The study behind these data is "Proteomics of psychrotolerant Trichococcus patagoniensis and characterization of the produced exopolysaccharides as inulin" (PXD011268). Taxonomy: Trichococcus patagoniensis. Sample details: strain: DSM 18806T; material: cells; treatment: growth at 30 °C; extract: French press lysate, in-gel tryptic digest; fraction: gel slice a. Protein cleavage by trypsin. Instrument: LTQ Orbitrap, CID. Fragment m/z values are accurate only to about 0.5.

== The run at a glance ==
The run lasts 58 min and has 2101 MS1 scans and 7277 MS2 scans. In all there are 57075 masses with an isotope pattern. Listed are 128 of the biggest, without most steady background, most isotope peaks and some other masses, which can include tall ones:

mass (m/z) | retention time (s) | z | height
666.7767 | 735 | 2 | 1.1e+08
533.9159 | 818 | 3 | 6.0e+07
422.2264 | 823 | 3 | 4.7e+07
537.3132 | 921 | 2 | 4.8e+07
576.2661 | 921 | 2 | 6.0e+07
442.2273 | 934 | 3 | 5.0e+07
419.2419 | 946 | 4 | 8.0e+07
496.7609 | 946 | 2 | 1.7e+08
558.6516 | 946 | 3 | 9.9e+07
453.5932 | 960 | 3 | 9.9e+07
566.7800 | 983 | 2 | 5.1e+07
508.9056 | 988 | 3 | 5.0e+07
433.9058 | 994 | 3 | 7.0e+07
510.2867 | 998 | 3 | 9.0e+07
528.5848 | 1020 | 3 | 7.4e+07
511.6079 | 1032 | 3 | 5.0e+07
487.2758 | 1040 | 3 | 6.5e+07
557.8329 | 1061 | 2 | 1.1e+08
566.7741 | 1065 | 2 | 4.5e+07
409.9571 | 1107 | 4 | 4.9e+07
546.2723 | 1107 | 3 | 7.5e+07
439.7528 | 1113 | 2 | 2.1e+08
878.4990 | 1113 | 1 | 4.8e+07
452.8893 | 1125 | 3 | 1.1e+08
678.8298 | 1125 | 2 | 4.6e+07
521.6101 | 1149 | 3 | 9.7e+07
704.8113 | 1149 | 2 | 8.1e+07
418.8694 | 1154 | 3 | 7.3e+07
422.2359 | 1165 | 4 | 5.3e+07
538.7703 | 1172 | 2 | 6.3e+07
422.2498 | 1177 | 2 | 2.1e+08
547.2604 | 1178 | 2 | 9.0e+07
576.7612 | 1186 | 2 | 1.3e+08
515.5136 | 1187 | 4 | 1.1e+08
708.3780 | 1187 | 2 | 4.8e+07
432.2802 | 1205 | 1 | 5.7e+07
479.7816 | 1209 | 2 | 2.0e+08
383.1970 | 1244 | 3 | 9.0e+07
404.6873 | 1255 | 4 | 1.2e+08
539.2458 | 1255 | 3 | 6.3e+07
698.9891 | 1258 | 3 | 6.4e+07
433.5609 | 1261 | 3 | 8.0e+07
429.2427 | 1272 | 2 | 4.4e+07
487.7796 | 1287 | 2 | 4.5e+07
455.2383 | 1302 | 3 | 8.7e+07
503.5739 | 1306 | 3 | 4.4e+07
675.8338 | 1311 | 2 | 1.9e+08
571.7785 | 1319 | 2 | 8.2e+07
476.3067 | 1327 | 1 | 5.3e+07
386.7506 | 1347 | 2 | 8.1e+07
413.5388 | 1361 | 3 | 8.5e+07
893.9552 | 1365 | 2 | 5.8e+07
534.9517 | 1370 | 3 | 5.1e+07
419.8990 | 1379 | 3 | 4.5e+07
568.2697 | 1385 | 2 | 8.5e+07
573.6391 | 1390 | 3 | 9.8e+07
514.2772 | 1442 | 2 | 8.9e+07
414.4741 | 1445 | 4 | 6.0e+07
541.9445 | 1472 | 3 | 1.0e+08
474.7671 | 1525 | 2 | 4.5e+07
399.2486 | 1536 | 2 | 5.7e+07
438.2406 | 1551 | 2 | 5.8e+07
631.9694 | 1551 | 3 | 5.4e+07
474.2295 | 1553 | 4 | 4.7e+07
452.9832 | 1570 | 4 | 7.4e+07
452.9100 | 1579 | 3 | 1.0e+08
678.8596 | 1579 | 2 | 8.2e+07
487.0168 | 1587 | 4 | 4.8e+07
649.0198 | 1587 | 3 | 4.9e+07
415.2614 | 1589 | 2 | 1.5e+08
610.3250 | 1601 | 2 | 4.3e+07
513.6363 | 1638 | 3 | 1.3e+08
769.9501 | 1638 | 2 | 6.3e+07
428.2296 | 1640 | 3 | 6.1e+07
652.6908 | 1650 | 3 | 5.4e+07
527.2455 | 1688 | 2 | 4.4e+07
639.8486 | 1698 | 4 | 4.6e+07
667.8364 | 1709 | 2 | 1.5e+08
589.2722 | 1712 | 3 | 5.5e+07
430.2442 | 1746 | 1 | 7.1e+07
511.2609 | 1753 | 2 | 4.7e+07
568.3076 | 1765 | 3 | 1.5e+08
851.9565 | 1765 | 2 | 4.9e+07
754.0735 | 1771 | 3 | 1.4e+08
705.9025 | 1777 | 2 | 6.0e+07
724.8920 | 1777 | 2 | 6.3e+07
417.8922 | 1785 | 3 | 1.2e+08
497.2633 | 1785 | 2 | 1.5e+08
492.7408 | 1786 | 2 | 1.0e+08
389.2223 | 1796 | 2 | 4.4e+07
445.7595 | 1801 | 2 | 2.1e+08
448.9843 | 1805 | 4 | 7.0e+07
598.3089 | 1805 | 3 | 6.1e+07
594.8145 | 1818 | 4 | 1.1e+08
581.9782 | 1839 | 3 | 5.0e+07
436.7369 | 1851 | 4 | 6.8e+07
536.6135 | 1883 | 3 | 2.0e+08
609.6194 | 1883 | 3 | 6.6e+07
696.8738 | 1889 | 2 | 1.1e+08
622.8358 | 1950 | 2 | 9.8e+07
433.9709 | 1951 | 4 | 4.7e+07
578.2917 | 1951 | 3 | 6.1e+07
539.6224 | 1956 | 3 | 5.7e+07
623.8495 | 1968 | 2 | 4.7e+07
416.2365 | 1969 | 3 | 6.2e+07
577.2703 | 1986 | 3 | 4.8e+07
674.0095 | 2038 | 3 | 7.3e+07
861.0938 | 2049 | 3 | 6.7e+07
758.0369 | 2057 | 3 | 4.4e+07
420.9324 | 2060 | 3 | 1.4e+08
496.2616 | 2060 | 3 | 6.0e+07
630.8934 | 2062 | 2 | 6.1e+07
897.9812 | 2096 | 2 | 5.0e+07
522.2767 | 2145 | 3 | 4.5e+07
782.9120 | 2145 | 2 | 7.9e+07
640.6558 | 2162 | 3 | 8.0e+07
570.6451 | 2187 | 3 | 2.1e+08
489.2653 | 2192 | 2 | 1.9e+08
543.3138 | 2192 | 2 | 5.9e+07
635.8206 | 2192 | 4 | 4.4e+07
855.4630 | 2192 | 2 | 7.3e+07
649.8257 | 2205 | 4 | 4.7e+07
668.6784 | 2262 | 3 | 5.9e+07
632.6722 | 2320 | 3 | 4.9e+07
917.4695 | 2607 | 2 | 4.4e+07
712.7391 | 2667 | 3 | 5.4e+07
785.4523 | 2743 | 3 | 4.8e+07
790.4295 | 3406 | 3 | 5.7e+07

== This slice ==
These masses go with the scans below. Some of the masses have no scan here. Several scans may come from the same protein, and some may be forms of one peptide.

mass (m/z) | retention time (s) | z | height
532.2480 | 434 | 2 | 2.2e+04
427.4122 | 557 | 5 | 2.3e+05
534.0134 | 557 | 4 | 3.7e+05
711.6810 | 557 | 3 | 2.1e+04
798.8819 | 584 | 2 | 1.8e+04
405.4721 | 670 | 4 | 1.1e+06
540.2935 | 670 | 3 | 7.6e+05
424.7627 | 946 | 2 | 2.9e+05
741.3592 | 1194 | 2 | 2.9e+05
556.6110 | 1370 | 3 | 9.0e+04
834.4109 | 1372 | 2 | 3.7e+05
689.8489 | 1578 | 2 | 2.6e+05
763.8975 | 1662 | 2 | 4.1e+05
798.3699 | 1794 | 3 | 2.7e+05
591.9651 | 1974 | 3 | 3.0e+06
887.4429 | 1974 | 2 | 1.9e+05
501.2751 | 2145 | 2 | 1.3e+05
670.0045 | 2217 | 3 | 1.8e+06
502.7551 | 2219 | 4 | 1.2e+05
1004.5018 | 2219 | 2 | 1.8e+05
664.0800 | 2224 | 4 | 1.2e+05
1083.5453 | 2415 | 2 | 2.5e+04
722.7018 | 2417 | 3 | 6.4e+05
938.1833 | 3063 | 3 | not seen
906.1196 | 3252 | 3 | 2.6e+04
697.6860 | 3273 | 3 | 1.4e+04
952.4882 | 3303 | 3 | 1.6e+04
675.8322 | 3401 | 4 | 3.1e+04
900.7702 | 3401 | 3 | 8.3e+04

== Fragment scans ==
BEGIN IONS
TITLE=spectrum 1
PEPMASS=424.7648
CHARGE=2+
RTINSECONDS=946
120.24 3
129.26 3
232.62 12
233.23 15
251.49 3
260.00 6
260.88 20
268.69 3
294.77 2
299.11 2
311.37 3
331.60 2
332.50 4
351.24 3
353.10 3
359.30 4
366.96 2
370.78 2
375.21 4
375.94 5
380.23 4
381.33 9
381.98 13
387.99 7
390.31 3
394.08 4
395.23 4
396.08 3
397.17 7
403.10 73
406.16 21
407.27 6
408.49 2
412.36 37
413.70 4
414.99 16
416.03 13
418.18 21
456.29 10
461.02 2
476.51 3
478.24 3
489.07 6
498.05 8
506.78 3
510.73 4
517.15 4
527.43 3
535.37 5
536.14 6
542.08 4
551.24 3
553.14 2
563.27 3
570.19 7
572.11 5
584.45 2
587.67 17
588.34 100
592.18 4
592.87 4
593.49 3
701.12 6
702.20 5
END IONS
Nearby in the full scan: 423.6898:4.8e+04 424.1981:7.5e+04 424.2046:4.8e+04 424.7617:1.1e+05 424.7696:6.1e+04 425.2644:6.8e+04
Assignment: FIAEKIK
Posterior probability: 0.98
Explained peaks: 260.00 is y2 +IK, 387.99 is y3 +K, 517.15 is y4 +E, 588.34 is y5 +A, 260.88 is b2 +FI, 461.02 is b4 +AE, 570.19 is y5-H2O, 572.11 is b5-NH3

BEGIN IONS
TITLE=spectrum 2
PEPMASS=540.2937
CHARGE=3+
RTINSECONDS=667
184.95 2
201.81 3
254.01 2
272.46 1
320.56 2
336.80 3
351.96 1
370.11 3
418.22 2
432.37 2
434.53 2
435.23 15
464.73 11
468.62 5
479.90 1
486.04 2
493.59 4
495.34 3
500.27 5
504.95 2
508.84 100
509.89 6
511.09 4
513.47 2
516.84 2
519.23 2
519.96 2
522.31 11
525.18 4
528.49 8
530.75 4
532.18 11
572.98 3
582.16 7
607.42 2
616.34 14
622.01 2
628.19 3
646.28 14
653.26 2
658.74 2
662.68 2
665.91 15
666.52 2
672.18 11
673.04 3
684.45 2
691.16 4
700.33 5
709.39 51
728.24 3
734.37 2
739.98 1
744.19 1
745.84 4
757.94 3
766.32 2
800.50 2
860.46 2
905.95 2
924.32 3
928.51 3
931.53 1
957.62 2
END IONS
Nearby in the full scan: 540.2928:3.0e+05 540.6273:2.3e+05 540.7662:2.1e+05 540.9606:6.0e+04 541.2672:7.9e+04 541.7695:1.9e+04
Assignment: SNSVSTDKKPSIVEK
Posterior probability: 0.99
Explained peaks: 928.51 is y8, 464.73 is y8(2+), 522.31 is y9(2+) +D, 616.34 is y11(2+) +ST, 665.91 is y12(2+) +V, 709.39 is y13(2+) +S, 201.81 is b2 +SN, 691.16 is b7, 370.11 is b4-H2O, 672.18 is y6 or b13(2+)

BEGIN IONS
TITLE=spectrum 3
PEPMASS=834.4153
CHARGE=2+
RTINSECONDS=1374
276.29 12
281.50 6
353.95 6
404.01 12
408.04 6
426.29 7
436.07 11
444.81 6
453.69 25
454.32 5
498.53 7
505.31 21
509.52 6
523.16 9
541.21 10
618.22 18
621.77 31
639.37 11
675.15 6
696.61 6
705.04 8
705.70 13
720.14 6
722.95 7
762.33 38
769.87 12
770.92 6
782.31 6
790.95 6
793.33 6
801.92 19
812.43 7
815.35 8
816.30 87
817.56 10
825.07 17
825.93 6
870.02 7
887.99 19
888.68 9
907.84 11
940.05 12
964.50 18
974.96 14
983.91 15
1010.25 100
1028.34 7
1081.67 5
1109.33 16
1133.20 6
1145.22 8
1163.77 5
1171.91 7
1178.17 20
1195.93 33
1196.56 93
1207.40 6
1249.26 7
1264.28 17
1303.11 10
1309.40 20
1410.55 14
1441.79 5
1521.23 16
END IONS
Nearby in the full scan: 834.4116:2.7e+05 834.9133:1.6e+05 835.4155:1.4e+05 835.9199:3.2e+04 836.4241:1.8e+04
Assignment: EQTISVTM[Oxidation]SGITGAEK
Posterior probability: 0.99
Explained peaks: 404.01 is y4, 505.31 is y5 +T, 618.22 is y6 +I, 675.15 is y7 +G, 762.33 is y8 +S, 1010.25 is y10 +TM[Oxidation], 1109.33 is y11 +V, 1196.56 is y12 +S, 1309.40 is y13 +I, 1410.55 is y14 +T, 705.70 is y14(2+), 769.87 is y15(2+) +Q, 1264.28 is b12, 541.21 is b5-H2O, 1145.22 is b11-H2O, 825.07 is precursor-H2O(2+)

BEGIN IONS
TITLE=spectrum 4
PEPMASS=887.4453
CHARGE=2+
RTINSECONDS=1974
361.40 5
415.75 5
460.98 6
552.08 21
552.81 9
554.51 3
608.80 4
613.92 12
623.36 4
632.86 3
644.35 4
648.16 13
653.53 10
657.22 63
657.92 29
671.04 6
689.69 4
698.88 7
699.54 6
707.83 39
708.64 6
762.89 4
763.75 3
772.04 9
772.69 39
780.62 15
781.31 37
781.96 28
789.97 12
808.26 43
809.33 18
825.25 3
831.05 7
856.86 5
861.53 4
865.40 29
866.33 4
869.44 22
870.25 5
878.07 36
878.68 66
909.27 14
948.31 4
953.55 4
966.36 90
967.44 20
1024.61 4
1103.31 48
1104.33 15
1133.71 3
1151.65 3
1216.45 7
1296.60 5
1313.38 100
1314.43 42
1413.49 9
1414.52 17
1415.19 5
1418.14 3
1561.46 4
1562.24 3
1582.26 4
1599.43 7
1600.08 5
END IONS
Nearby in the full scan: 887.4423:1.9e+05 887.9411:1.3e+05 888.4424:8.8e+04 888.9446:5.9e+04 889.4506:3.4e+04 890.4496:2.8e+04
Assignment: LVFTPLHGTGQMMGER
Posterior probability: 0.99
Explained peaks: 808.26 is y7, 909.27 is y8 +T, 966.36 is y9 +G, 1103.31 is y10 +H, 552.08 is y10(2+), 1216.45 is y11 +L, 608.80 is y11(2+), 1313.38 is y12 +P, 657.22 is y12(2+), 1414.52 is y13 +T, 707.83 is y13(2+), 1561.46 is y14 +F, 781.31 is y14(2+), 865.40 is b8, 1413.49 is b13, 1296.60 is y12-NH3, 648.16 is y12-H2O(2+), 878.68 is precursor-H2O(2+), 809.33 is y7 isotope, 866.33 is b8 isotope, 967.44 is y9 isotope, 1104.33 is y10 isotope, 1314.43 is y12 isotope

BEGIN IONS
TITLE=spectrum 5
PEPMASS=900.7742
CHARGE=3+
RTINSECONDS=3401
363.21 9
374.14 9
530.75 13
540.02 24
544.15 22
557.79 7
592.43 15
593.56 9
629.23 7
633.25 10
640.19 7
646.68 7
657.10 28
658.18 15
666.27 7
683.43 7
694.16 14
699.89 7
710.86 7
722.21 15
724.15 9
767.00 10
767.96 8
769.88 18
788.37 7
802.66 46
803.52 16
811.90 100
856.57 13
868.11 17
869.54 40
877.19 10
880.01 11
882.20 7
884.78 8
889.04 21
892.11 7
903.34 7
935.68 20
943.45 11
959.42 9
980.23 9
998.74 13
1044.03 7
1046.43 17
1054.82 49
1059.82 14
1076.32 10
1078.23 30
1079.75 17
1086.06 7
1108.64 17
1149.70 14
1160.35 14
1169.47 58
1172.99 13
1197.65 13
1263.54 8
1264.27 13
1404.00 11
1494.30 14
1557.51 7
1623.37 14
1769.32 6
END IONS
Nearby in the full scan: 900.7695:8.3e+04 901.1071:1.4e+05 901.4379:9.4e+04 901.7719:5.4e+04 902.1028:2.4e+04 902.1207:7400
Assignment: SLEGNEEALKDAFFAPLEFGTAGMR
Posterior probability: 0.90
Explained peaks: 363.21 is y3 +GMR, 592.43 is y6 +GTA, 868.11 is y8 +EF, 1078.23 is y10 +PL, 540.02 is y10(2+), 1149.70 is y11 +A, 943.45 is b9, 629.23 is b12(2+) +KDA, 811.90 is b15(2+) +FFA, 1054.82 is b19(2+), 1169.47 is b22(2+) +GTA, 1263.54 is b24(2+) +GM, 802.66 is b15-H2O(2+), 722.21 is y13(2+) or y7-NH3, 1046.43 is b19-NH3(2+) or b19-H2O(2+)

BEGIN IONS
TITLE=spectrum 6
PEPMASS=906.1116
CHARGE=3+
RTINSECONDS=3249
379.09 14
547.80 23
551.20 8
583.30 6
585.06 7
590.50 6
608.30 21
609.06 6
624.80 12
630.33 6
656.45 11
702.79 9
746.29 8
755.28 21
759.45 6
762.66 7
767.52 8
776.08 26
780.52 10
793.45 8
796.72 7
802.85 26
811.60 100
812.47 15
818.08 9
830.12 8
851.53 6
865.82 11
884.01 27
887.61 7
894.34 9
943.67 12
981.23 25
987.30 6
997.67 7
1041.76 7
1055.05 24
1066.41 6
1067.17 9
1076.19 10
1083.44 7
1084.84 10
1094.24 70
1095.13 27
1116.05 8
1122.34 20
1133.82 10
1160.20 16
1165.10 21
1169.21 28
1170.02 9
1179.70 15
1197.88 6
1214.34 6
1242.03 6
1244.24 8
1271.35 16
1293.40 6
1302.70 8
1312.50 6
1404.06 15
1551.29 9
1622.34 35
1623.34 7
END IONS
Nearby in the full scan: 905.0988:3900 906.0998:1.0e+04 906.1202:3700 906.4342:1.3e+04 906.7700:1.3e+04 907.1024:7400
Against scan 5, this peptide measures about 16.01 Da heavier. The peaks in common include scan 5's b15(2+) and b19(2+). Shifted by that mass, divided by the ion's charge: that scan's b24(2+) to 1271.35, y3 to 379.09, y6 to 608.30, y8 to 884.01, y10 to 1094.24.
Assignment: SLEGNEEALKDAFFAPLEFGTAGM[Oxidation]R
Posterior probability: 0.99
Explained peaks: 379.09 is y3 +GM[Oxidation]R, 551.20 is y5 +TA, 608.30 is y6 +G, 755.28 is y7 +F, 884.01 is y8 +E, 1094.24 is y10 +PL, 547.80 is y10(2+), 583.30 is y11(2+) +A, 1312.50 is y12 +F, 887.61 is y16(2+), 943.67 is y17(2+) +L, 630.33 is b6, 830.12 is b8 +EA, 702.79 is b13(2+), 776.08 is b14(2+) +F, 1622.34 is b15 +A, 811.60 is b15(2+), 981.23 is b18(2+) +PLE, 1055.05 is b19(2+) +F, 1083.44 is b20(2+) +G, 1133.82 is b21(2+) +T, 1197.88 is b23(2+) +AG, 1271.35 is b24(2+) +M[Oxidation], 802.85 is b15-H2O(2+), 1169.21 is b22(2+) or b11-NH3, 1095.13 is y10 isotope, 1623.34 is b15 isotope

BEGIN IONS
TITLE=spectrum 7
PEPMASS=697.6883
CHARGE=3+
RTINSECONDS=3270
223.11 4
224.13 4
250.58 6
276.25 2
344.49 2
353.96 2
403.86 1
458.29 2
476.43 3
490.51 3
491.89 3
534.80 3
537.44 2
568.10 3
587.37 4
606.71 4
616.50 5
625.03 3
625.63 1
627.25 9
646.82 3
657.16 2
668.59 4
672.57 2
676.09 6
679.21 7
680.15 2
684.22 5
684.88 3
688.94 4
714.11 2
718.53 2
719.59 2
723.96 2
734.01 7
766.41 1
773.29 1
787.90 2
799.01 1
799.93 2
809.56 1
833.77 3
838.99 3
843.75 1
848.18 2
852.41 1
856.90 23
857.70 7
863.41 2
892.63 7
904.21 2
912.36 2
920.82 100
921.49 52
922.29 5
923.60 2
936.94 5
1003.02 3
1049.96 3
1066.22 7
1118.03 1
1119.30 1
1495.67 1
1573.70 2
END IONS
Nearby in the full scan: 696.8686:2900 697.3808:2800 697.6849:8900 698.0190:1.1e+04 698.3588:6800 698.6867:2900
Assignment: SYGADMVDVLTGFKFIAEK
Posterior probability: 0.90
Explained peaks: 627.25 is y11(2+), 856.90 is y15(2+), 892.63 is y16(2+) +A, 920.82 is y17(2+) +G, 223.11 is a2

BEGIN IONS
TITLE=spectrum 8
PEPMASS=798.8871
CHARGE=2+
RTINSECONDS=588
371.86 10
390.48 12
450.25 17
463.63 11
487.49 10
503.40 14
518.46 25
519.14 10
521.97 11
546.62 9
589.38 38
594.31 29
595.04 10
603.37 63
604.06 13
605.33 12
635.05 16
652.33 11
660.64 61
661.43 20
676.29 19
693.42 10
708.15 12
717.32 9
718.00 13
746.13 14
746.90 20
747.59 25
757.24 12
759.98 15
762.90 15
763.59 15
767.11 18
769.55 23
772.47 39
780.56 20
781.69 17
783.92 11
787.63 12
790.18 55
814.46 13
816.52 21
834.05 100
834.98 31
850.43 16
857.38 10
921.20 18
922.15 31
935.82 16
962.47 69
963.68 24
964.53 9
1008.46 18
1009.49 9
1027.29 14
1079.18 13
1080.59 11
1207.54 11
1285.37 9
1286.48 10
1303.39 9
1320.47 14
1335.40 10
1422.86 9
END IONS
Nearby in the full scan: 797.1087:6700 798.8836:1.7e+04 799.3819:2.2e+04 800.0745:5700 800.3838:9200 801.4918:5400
Assignment: YLDNEKSASAQQSR
Posterior probability: 0.99
Explained peaks: 518.46 is y4, 589.38 is y5 +A, 676.29 is y6 +S, 747.59 is y7 +A, 834.05 is y8 +S, 962.47 is y9 +K, 603.37 is y11(2+) +NE, 1320.47 is y12 +D, 660.64 is y12(2+), 717.32 is y13(2+) +L, 763.59 is b6, 850.43 is b7 +S, 1008.46 is b9 +AS, 1207.54 is b11 +AQ, 790.18 is precursor-H2O(2+), 834.98 is y8 isotope, 1009.49 is b9 isotope

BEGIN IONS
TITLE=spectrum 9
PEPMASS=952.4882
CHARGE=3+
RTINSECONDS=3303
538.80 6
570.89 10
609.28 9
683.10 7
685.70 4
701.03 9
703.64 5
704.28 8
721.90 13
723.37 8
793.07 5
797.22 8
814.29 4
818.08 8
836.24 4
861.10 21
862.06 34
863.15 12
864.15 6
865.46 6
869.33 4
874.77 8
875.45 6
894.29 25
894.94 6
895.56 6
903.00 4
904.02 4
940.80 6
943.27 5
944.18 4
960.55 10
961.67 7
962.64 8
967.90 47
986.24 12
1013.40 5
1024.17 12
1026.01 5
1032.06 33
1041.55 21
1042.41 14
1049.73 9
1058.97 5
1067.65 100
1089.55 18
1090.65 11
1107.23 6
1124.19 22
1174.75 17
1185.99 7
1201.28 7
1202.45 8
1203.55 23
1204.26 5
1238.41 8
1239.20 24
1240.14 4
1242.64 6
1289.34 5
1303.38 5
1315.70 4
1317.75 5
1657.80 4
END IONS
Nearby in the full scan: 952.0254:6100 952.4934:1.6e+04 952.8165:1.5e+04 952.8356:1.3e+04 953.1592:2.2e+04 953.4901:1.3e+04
Assignment: SYQETIAQWNNFALLESTLKEELK
Posterior probability: 0.90
Explained peaks: 538.80 is y9(2+), 818.08 is y14(2+), 967.90 is y16(2+) +WN, 1032.06 is y17(2+) +Q, 1067.65 is y18(2+) +A, 1124.19 is y19(2+) +I, 1174.75 is y20(2+) +T, 1239.20 is y21(2+) +E, 1303.38 is y22(2+) +Q, 609.28 is b5, 704.28 is b6-H2O, 1089.55 is b9-H2O, 1203.55 is b10-H2O, 1090.65 is b9-H2O isotope

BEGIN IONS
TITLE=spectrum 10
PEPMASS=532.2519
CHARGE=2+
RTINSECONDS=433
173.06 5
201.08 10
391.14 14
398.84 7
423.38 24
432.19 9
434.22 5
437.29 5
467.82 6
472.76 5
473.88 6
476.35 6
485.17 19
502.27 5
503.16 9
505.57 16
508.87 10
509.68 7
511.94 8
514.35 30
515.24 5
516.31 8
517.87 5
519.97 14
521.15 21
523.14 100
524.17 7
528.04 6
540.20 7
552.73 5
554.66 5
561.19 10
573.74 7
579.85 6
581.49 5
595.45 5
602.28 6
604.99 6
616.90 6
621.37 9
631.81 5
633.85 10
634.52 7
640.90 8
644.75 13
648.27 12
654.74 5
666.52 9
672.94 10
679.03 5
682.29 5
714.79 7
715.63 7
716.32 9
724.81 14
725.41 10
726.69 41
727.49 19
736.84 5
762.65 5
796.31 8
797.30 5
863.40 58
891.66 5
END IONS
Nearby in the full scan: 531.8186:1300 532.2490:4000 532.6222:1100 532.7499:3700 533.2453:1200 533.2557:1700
Assignment: AESQSAVDEK
Posterior probability: 0.90
Explained peaks: 391.14 is y3 +DEK, 561.19 is y5 +AV, 648.27 is y6 +S, 863.40 is y8 +SQ, 432.19 is y8(2+), 201.08 is b2 +AE, 503.16 is b5 +SQS, 485.17 is b5-H2O, 173.06 is a2, 523.14 is precursor-H2O(2+)

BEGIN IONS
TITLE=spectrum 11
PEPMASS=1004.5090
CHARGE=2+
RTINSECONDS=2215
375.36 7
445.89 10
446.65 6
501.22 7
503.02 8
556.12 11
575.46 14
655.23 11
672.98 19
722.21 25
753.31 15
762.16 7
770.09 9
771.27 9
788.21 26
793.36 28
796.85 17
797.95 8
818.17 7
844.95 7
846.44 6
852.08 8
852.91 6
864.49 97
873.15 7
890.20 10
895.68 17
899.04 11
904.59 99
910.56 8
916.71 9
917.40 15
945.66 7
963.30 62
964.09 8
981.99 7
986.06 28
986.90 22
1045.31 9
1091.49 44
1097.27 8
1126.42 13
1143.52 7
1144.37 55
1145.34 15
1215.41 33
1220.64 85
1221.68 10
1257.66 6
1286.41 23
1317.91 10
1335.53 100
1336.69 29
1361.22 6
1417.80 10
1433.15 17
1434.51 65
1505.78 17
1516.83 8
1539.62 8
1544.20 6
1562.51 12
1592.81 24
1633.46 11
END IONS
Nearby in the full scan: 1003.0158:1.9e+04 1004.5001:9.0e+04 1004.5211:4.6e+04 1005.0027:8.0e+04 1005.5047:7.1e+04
Against scan 10, the neutral mass is about 944.51 Da heavier. Shared peaks include that scan's b5. Moved by the same mass, divided by the ion's charge: scan 10's y3 to 1335.53 (y12 here), y5 to 1505.78 (y14 here), y6 to 1592.81 (y15 here), y8(2+) to 904.59 (y17(2+) here).
Assignment: AESQSAVDEKVAAFEASIR
Posterior probability: 0.99
Explained peaks: 445.89 is y4, 722.21 is y6 +FE, 793.36 is y7 +A, 864.49 is y8 +A, 963.30 is y9 +V, 1091.49 is y10 +K, 1220.64 is y11 +E, 1335.53 is y12 +D, 1434.51 is y13 +V, 1505.78 is y14 +A, 753.31 is y14(2+), 1592.81 is y15 +S, 796.85 is y15(2+), 904.59 is y17(2+) +SQ, 503.02 is b5, 672.98 is b7 +AV, 788.21 is b8 +D, 1045.31 is b10 +EK, 1144.37 is b11 +V, 1215.41 is b12 +A, 1286.41 is b13 +A, 1562.51 is b15 +FE, 1633.46 is b16 +A, 846.44 is y8-H2O, 556.12 is b6-H2O, 655.23 is b7-H2O, 770.09 is b8-H2O, 771.27 is b8-NH3, 1126.42 is b11-H2O, 917.40 is b9 or b18(2+), 1145.34 is b11 isotope, 1221.68 is y11 isotope, 1336.69 is y12 isotope

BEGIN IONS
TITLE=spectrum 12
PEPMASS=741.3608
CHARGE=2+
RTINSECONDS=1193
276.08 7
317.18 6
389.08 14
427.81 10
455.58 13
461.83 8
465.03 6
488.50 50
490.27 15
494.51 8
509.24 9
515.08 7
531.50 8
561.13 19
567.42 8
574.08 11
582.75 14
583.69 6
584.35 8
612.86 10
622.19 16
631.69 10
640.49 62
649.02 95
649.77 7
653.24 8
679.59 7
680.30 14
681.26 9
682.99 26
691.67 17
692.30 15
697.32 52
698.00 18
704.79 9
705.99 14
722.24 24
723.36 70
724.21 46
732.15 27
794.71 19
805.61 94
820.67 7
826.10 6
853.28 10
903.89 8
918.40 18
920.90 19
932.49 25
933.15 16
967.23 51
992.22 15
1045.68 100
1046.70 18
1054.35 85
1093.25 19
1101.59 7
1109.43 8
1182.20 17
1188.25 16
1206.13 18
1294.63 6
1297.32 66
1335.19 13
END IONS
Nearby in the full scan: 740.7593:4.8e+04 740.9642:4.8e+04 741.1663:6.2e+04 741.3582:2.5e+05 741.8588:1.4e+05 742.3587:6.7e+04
Assignment: AIDQSNEYATIEK
Posterior probability: 0.99
Explained peaks: 276.08 is y2 +EK, 389.08 is y3 +I, 490.27 is y4 +T, 561.13 is y5 +A, 724.21 is y6 +Y, 853.28 is y7 +E, 967.23 is y8 +N, 1054.35 is y9 +S, 1182.20 is y10 +Q, 1297.32 is y11 +D, 649.02 is y11(2+), 427.81 is b4, 515.08 is b5 +S, 992.22 is b9, 1093.25 is b10 +T, 1335.19 is b12 +IE, 1188.25 is b11-H2O, 732.15 is precursor-H2O(2+)

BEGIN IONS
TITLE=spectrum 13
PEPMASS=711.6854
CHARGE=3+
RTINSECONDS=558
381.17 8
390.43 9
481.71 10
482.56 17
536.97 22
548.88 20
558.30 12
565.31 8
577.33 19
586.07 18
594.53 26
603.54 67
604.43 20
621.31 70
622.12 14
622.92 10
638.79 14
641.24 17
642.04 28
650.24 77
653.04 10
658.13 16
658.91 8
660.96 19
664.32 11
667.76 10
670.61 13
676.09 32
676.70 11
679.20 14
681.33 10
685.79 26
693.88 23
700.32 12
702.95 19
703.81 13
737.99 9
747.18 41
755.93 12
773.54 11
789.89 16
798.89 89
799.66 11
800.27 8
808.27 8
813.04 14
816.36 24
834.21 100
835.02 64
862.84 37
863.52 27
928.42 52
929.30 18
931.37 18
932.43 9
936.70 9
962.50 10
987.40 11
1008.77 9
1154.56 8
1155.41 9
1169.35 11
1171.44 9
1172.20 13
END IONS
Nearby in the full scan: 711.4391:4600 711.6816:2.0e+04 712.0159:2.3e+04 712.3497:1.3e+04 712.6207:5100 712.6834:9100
Compared with scan 8, this peptide measures about 536.27 Da heavier. Recurring here: scan 8's y6, y7, y8, y9, y11(2+) and y12(2+).
Assignment: AAEHKYLDNEKSASAQQSR
Posterior probability: 0.99
Explained peaks: 676.09 is y6, 747.18 is y7 +A, 834.21 is y8 +S, 962.50 is y9 +K, 481.71 is y9(2+), 603.54 is y11(2+) +NE, 660.96 is y12(2+) +D, 798.89 is y14(2+) +YL, 862.84 is y15(2+) +K, 931.37 is y16(2+) +H, 621.31 is y16(3+), 536.97 is b5, 700.32 is b6 +Y, 928.42 is b8 +LD, 1171.44 is b10 +NE, 586.07 is b10(2+), 650.24 is b11(2+) +K, 693.88 is b12(2+) +S, 808.27 is b15(2+) +ASA, 1154.56 is b10-NH3, 381.17 is a4, 835.02 is y8 isotope, 929.30 is b8 isotope

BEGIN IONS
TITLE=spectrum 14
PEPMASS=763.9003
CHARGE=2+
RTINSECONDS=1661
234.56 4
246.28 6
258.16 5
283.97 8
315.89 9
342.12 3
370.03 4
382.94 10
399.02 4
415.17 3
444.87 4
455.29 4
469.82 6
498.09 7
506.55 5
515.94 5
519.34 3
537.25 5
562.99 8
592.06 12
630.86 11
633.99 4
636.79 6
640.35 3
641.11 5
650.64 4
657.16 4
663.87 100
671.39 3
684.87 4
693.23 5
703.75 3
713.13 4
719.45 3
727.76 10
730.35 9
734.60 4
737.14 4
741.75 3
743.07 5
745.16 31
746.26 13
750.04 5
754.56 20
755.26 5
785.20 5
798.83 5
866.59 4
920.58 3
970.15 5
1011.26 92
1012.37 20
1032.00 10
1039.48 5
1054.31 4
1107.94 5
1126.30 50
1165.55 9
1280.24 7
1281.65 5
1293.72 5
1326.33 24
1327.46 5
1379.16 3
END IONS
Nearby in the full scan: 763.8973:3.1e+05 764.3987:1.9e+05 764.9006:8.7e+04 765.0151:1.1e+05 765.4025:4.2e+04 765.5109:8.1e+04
Assignment: TVTVDPALVHEMSK
Posterior probability: 0.99
Explained peaks: 630.86 is y5, 730.35 is y6 +V, 1011.26 is y9 +PAL, 1126.30 is y10 +D, 1326.33 is y12 +TV, 663.87 is y12(2+), 515.94 is b5, 283.97 is b3-H2O, 382.94 is b4-H2O, 498.09 is b5-H2O, 754.56 is precursor-H2O(2+), 1012.37 is y9 isotope, 1327.46 is y12 isotope

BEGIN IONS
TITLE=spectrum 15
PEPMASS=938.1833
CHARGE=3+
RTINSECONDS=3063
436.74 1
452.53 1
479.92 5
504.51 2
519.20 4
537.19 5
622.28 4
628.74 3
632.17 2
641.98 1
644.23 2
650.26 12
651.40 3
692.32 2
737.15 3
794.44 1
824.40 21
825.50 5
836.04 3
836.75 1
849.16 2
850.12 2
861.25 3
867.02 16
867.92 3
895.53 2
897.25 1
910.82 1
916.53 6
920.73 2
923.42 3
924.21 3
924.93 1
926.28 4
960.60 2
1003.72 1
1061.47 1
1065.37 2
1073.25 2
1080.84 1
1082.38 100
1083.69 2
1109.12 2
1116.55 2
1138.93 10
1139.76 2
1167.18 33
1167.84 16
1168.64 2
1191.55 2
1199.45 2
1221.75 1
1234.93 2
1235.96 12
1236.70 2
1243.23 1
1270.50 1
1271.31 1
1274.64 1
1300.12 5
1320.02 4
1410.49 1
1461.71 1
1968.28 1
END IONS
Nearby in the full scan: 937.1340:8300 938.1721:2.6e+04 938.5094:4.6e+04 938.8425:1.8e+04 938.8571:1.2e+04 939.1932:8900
Assignment: TLGAHGIPAFVFESLRPTPELSFAVR
Posterior probability: 0.99
Explained peaks: 1116.55 is y10, 737.15 is y13(2+) +SLR, 1082.38 is y19(2+), 1138.93 is y20(2+) +I, 1167.18 is y21(2+) +G, 1235.96 is y22(2+) +H, 824.40 is y22(3+), 1300.12 is y24(2+) +GA, 867.02 is y24(3+), 537.19 is b6, 650.26 is b7 +I, 849.16 is b16(2+), 1234.93 is b23(2+), 1320.02 is b25(2+) +AV, 519.20 is b6-H2O, 622.28 is a7, 651.40 is b7 isotope

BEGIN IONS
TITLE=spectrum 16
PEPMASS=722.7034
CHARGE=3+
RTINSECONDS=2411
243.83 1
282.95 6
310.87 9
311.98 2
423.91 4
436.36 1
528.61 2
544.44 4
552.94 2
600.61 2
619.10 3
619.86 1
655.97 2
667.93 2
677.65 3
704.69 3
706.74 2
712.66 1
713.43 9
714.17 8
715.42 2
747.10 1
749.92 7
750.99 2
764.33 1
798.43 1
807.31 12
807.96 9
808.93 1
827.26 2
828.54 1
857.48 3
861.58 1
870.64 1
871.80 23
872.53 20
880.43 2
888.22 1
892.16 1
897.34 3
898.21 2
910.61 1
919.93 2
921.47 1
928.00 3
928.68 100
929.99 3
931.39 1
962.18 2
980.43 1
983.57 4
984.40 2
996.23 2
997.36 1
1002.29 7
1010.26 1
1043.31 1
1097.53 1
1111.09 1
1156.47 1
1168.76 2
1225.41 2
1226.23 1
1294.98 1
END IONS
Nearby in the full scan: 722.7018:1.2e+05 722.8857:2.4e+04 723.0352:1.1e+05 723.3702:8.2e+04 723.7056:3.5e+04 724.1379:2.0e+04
Assignment: YFLEDGSWIAIRPSGTEPK
Posterior probability: 0.99
Explained peaks: 677.65 is y12(2+), 749.92 is y14(2+) +GS, 807.31 is y15(2+) +D, 871.80 is y16(2+) +E, 928.68 is y17(2+) +L, 619.10 is y17(3+), 310.87 is b2 +YF, 423.91 is b3 +L, 552.94 is b4 +E, 667.93 is b5 +D, 897.34 is b16(2+), 282.95 is a2

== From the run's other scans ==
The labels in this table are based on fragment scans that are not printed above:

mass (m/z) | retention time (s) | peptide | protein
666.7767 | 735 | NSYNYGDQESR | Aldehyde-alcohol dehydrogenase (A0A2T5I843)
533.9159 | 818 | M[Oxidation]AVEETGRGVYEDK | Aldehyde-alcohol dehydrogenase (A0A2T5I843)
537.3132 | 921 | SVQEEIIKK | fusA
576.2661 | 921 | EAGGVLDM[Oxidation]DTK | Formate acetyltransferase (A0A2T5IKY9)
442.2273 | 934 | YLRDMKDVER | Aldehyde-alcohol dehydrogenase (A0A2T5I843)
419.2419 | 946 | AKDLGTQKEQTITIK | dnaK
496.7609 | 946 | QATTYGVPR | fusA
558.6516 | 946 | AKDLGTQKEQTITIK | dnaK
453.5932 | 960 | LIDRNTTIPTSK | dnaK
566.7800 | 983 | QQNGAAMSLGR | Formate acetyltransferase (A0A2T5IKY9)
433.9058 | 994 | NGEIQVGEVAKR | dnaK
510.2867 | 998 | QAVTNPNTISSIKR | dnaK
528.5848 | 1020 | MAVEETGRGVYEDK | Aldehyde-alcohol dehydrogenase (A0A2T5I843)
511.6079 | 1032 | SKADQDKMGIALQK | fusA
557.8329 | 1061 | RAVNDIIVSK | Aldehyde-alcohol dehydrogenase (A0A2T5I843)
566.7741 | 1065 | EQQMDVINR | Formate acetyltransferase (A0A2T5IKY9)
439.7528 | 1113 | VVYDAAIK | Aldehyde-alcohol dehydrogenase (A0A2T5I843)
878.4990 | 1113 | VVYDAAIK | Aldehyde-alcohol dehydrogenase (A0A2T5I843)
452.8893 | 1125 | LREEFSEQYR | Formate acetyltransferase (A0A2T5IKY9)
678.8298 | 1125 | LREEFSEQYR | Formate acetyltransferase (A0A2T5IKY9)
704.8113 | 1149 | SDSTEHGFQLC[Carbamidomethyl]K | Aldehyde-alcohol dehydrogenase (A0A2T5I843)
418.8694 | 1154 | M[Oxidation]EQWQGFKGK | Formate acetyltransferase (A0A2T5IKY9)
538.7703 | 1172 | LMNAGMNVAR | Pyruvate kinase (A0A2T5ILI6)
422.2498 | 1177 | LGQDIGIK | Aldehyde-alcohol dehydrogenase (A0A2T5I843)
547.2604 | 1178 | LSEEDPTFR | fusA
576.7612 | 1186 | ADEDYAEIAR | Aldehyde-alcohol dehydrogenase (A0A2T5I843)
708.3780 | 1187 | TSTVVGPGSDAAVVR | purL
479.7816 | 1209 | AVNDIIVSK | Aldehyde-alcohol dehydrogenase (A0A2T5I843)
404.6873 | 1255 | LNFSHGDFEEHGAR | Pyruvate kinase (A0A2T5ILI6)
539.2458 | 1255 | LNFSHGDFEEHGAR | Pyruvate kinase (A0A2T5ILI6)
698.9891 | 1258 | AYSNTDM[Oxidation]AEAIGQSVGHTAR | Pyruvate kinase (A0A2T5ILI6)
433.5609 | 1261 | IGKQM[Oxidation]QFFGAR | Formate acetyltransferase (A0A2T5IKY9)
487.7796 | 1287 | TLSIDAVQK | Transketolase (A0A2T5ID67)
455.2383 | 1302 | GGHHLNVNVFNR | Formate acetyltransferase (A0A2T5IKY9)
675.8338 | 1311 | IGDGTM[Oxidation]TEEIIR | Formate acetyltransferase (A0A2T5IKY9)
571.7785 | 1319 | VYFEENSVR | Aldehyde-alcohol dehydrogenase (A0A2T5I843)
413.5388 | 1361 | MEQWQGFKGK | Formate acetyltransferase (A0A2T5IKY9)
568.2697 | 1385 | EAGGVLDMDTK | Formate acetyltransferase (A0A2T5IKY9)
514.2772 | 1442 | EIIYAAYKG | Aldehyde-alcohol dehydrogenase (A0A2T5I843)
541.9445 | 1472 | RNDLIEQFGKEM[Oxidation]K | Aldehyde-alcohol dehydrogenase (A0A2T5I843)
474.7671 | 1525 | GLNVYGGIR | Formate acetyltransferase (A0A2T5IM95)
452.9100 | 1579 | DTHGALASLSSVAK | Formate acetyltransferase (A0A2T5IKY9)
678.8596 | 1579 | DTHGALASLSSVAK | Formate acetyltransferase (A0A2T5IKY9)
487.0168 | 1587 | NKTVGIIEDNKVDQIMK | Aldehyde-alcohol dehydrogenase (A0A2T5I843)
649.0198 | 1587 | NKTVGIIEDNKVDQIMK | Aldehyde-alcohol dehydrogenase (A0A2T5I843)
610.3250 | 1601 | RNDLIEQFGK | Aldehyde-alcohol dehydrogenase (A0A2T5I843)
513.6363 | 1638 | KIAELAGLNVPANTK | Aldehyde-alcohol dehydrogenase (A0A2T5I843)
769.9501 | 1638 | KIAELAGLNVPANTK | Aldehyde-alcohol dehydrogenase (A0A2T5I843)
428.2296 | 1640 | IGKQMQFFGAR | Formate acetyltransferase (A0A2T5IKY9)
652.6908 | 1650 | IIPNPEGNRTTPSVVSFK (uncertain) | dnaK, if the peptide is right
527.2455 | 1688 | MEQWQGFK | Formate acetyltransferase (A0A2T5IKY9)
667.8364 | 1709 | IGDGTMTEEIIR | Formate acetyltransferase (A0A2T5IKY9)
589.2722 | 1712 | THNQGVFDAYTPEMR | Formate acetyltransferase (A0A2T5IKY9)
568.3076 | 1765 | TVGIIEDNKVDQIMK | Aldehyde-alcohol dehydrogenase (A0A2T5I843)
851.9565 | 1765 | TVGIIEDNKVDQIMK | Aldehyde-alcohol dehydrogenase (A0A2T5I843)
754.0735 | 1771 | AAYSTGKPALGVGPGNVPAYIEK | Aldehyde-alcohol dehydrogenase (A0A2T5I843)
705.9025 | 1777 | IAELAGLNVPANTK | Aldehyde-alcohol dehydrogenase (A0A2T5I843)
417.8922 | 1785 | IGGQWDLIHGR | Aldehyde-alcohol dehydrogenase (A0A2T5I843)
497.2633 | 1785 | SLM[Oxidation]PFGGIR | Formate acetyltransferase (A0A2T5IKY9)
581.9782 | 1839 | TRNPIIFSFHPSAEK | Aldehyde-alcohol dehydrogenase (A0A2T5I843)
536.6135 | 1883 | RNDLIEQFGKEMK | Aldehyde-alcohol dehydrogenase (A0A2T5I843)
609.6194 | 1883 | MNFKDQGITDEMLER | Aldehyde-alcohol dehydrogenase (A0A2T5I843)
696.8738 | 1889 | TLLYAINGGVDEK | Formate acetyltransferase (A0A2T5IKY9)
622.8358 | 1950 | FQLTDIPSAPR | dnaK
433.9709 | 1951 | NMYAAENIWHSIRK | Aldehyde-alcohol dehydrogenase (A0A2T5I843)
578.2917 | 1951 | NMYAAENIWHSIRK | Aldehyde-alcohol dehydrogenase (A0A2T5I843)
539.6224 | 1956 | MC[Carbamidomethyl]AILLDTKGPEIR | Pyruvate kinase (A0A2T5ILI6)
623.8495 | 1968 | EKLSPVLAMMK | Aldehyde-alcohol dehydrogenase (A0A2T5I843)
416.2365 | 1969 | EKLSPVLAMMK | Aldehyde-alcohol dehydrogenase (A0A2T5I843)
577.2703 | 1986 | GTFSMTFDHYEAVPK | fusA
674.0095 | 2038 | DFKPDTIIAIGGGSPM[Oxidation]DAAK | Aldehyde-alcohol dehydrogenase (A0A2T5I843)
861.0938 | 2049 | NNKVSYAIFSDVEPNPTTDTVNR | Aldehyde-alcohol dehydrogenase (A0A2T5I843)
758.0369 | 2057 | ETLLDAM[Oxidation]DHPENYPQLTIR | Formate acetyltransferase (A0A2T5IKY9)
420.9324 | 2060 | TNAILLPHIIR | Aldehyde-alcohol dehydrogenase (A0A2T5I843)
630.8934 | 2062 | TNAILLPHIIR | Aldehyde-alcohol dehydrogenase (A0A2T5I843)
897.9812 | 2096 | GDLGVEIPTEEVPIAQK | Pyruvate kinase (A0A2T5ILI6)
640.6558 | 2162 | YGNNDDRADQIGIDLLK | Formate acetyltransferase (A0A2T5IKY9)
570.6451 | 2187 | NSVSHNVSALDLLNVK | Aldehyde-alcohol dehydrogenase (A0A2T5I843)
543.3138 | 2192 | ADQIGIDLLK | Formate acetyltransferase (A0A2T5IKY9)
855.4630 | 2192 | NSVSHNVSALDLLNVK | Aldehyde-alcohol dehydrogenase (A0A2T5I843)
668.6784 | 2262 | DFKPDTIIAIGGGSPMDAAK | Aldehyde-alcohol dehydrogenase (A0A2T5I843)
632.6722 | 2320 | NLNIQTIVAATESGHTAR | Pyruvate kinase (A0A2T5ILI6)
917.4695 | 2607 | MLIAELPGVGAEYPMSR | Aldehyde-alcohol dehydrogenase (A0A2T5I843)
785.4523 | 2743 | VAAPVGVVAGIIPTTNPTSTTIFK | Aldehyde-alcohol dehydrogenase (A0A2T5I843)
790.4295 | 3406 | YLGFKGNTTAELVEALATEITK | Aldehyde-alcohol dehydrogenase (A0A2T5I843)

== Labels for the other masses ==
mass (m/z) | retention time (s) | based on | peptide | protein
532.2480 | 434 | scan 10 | AESQSAVDEK | Phosphoglucomutase (A0A2T5IMG8)
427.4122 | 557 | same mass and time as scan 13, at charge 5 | AAEHKYLDNEKSASAQQSR | DNA translocase FtsK (A0A2T5ILK2)
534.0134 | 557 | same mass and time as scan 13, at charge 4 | AAEHKYLDNEKSASAQQSR | DNA translocase FtsK (A0A2T5ILK2)
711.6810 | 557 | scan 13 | AAEHKYLDNEKSASAQQSR | DNA translocase FtsK (A0A2T5ILK2)
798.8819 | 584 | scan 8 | YLDNEKSASAQQSR | DNA translocase FtsK (A0A2T5ILK2)
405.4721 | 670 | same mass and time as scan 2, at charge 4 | SNSVSTDKKPSIVEK | DNA translocase FtsK (A0A2T5ILK2)
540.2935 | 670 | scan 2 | SNSVSTDKKPSIVEK | DNA translocase FtsK (A0A2T5ILK2)
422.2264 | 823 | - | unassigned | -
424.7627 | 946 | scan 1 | FIAEKIK | Phosphoglucomutase (A0A2T5IMG8)
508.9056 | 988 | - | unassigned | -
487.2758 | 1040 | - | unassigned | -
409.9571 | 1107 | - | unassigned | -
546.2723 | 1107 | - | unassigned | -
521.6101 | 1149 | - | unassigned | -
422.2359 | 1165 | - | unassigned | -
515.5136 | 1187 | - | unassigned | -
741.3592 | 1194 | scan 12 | AIDQSNEYATIEK | DNA translocase FtsK (A0A2T5ILK2)
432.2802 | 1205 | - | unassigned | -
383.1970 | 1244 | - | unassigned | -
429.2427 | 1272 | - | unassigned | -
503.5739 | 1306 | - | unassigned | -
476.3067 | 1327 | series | probably a PEG-type polymer or detergent, in a series 44.026 Da apart in neutral mass | -
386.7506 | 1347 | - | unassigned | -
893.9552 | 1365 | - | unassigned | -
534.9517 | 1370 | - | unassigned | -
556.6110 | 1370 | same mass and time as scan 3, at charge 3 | EQTISVTM[Oxidation]SGITGAEK | Phosphoglucomutase (A0A2T5IMG8)
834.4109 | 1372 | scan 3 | EQTISVTM[Oxidation]SGITGAEK | Phosphoglucomutase (A0A2T5IMG8)
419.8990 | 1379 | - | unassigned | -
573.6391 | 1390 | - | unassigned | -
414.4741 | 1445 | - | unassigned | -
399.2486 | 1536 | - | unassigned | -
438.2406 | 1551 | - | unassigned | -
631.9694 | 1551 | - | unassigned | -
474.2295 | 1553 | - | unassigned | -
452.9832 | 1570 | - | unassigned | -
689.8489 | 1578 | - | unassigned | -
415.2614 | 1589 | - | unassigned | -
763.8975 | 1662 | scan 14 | TVTVDPALVHEMSK | Phosphoglucomutase (A0A2T5IMG8)
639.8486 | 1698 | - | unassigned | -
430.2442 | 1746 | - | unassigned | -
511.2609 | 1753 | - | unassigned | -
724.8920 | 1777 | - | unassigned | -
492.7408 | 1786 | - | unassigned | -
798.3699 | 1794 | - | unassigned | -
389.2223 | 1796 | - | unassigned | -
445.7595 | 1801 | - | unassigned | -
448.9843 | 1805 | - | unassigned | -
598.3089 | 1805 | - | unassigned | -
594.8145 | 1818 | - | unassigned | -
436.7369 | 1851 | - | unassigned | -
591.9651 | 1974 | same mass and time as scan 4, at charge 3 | LVFTPLHGTGQMMGER | Phosphoglucomutase (A0A2T5IMG8)
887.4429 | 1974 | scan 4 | LVFTPLHGTGQMMGER | Phosphoglucomutase (A0A2T5IMG8)
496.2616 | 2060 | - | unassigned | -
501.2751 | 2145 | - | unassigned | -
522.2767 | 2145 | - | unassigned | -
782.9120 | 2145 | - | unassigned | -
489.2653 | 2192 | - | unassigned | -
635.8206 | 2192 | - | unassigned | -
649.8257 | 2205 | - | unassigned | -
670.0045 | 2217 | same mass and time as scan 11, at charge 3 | AESQSAVDEKVAAFEASIR | Phosphoglucomutase (A0A2T5IMG8)
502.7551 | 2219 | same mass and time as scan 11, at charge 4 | AESQSAVDEKVAAFEASIR | Phosphoglucomutase (A0A2T5IMG8)
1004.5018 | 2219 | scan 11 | AESQSAVDEKVAAFEASIR | Phosphoglucomutase (A0A2T5IMG8)
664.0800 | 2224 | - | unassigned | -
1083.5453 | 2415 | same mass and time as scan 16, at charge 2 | YFLEDGSWIAIRPSGTEPK | Phosphoglucomutase (A0A2T5IMG8)
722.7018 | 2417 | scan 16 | YFLEDGSWIAIRPSGTEPK | Phosphoglucomutase (A0A2T5IMG8)
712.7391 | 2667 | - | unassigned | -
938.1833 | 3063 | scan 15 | TLGAHGIPAFVFESLRPTPELSFAVR | Phosphoglucomutase (A0A2T5IMG8)
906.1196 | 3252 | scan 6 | SLEGNEEALKDAFFAPLEFGTAGM[Oxidation]R | Phosphoglucomutase (A0A2T5IMG8)
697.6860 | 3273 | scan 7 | SYGADMVDVLTGFKFIAEK | Phosphoglucomutase (A0A2T5IMG8)
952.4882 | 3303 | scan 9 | SYQETIAQWNNFALLESTLKEELK | Phosphoglucomutase (A0A2T5IMG8)
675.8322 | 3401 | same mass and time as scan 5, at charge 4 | SLEGNEEALKDAFFAPLEFGTAGMR | Phosphoglucomutase (A0A2T5IMG8)
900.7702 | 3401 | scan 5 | SLEGNEEALKDAFFAPLEFGTAGMR | Phosphoglucomutase (A0A2T5IMG8)

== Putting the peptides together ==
- Scans 1, 3, 4, 5, 6, 7, 9, 10, 11, 14, 15 and 16: 11 peptides of Phosphoglucomutase (C8U37_106131, A0A2T5IMG8). These scans cover residues 2-50, 108-133, 217-230, 234-249, 370-390, 458-473, 525-543 and 552-570 of its 575 residues.
- Scans 2, 8, 12 and 13: 4 peptides of DNA translocase FtsK (C8U37_10727, A0A2T5ILK2). These scans cover residues 230-244, 296-314 and 357-369 of its 823 residues.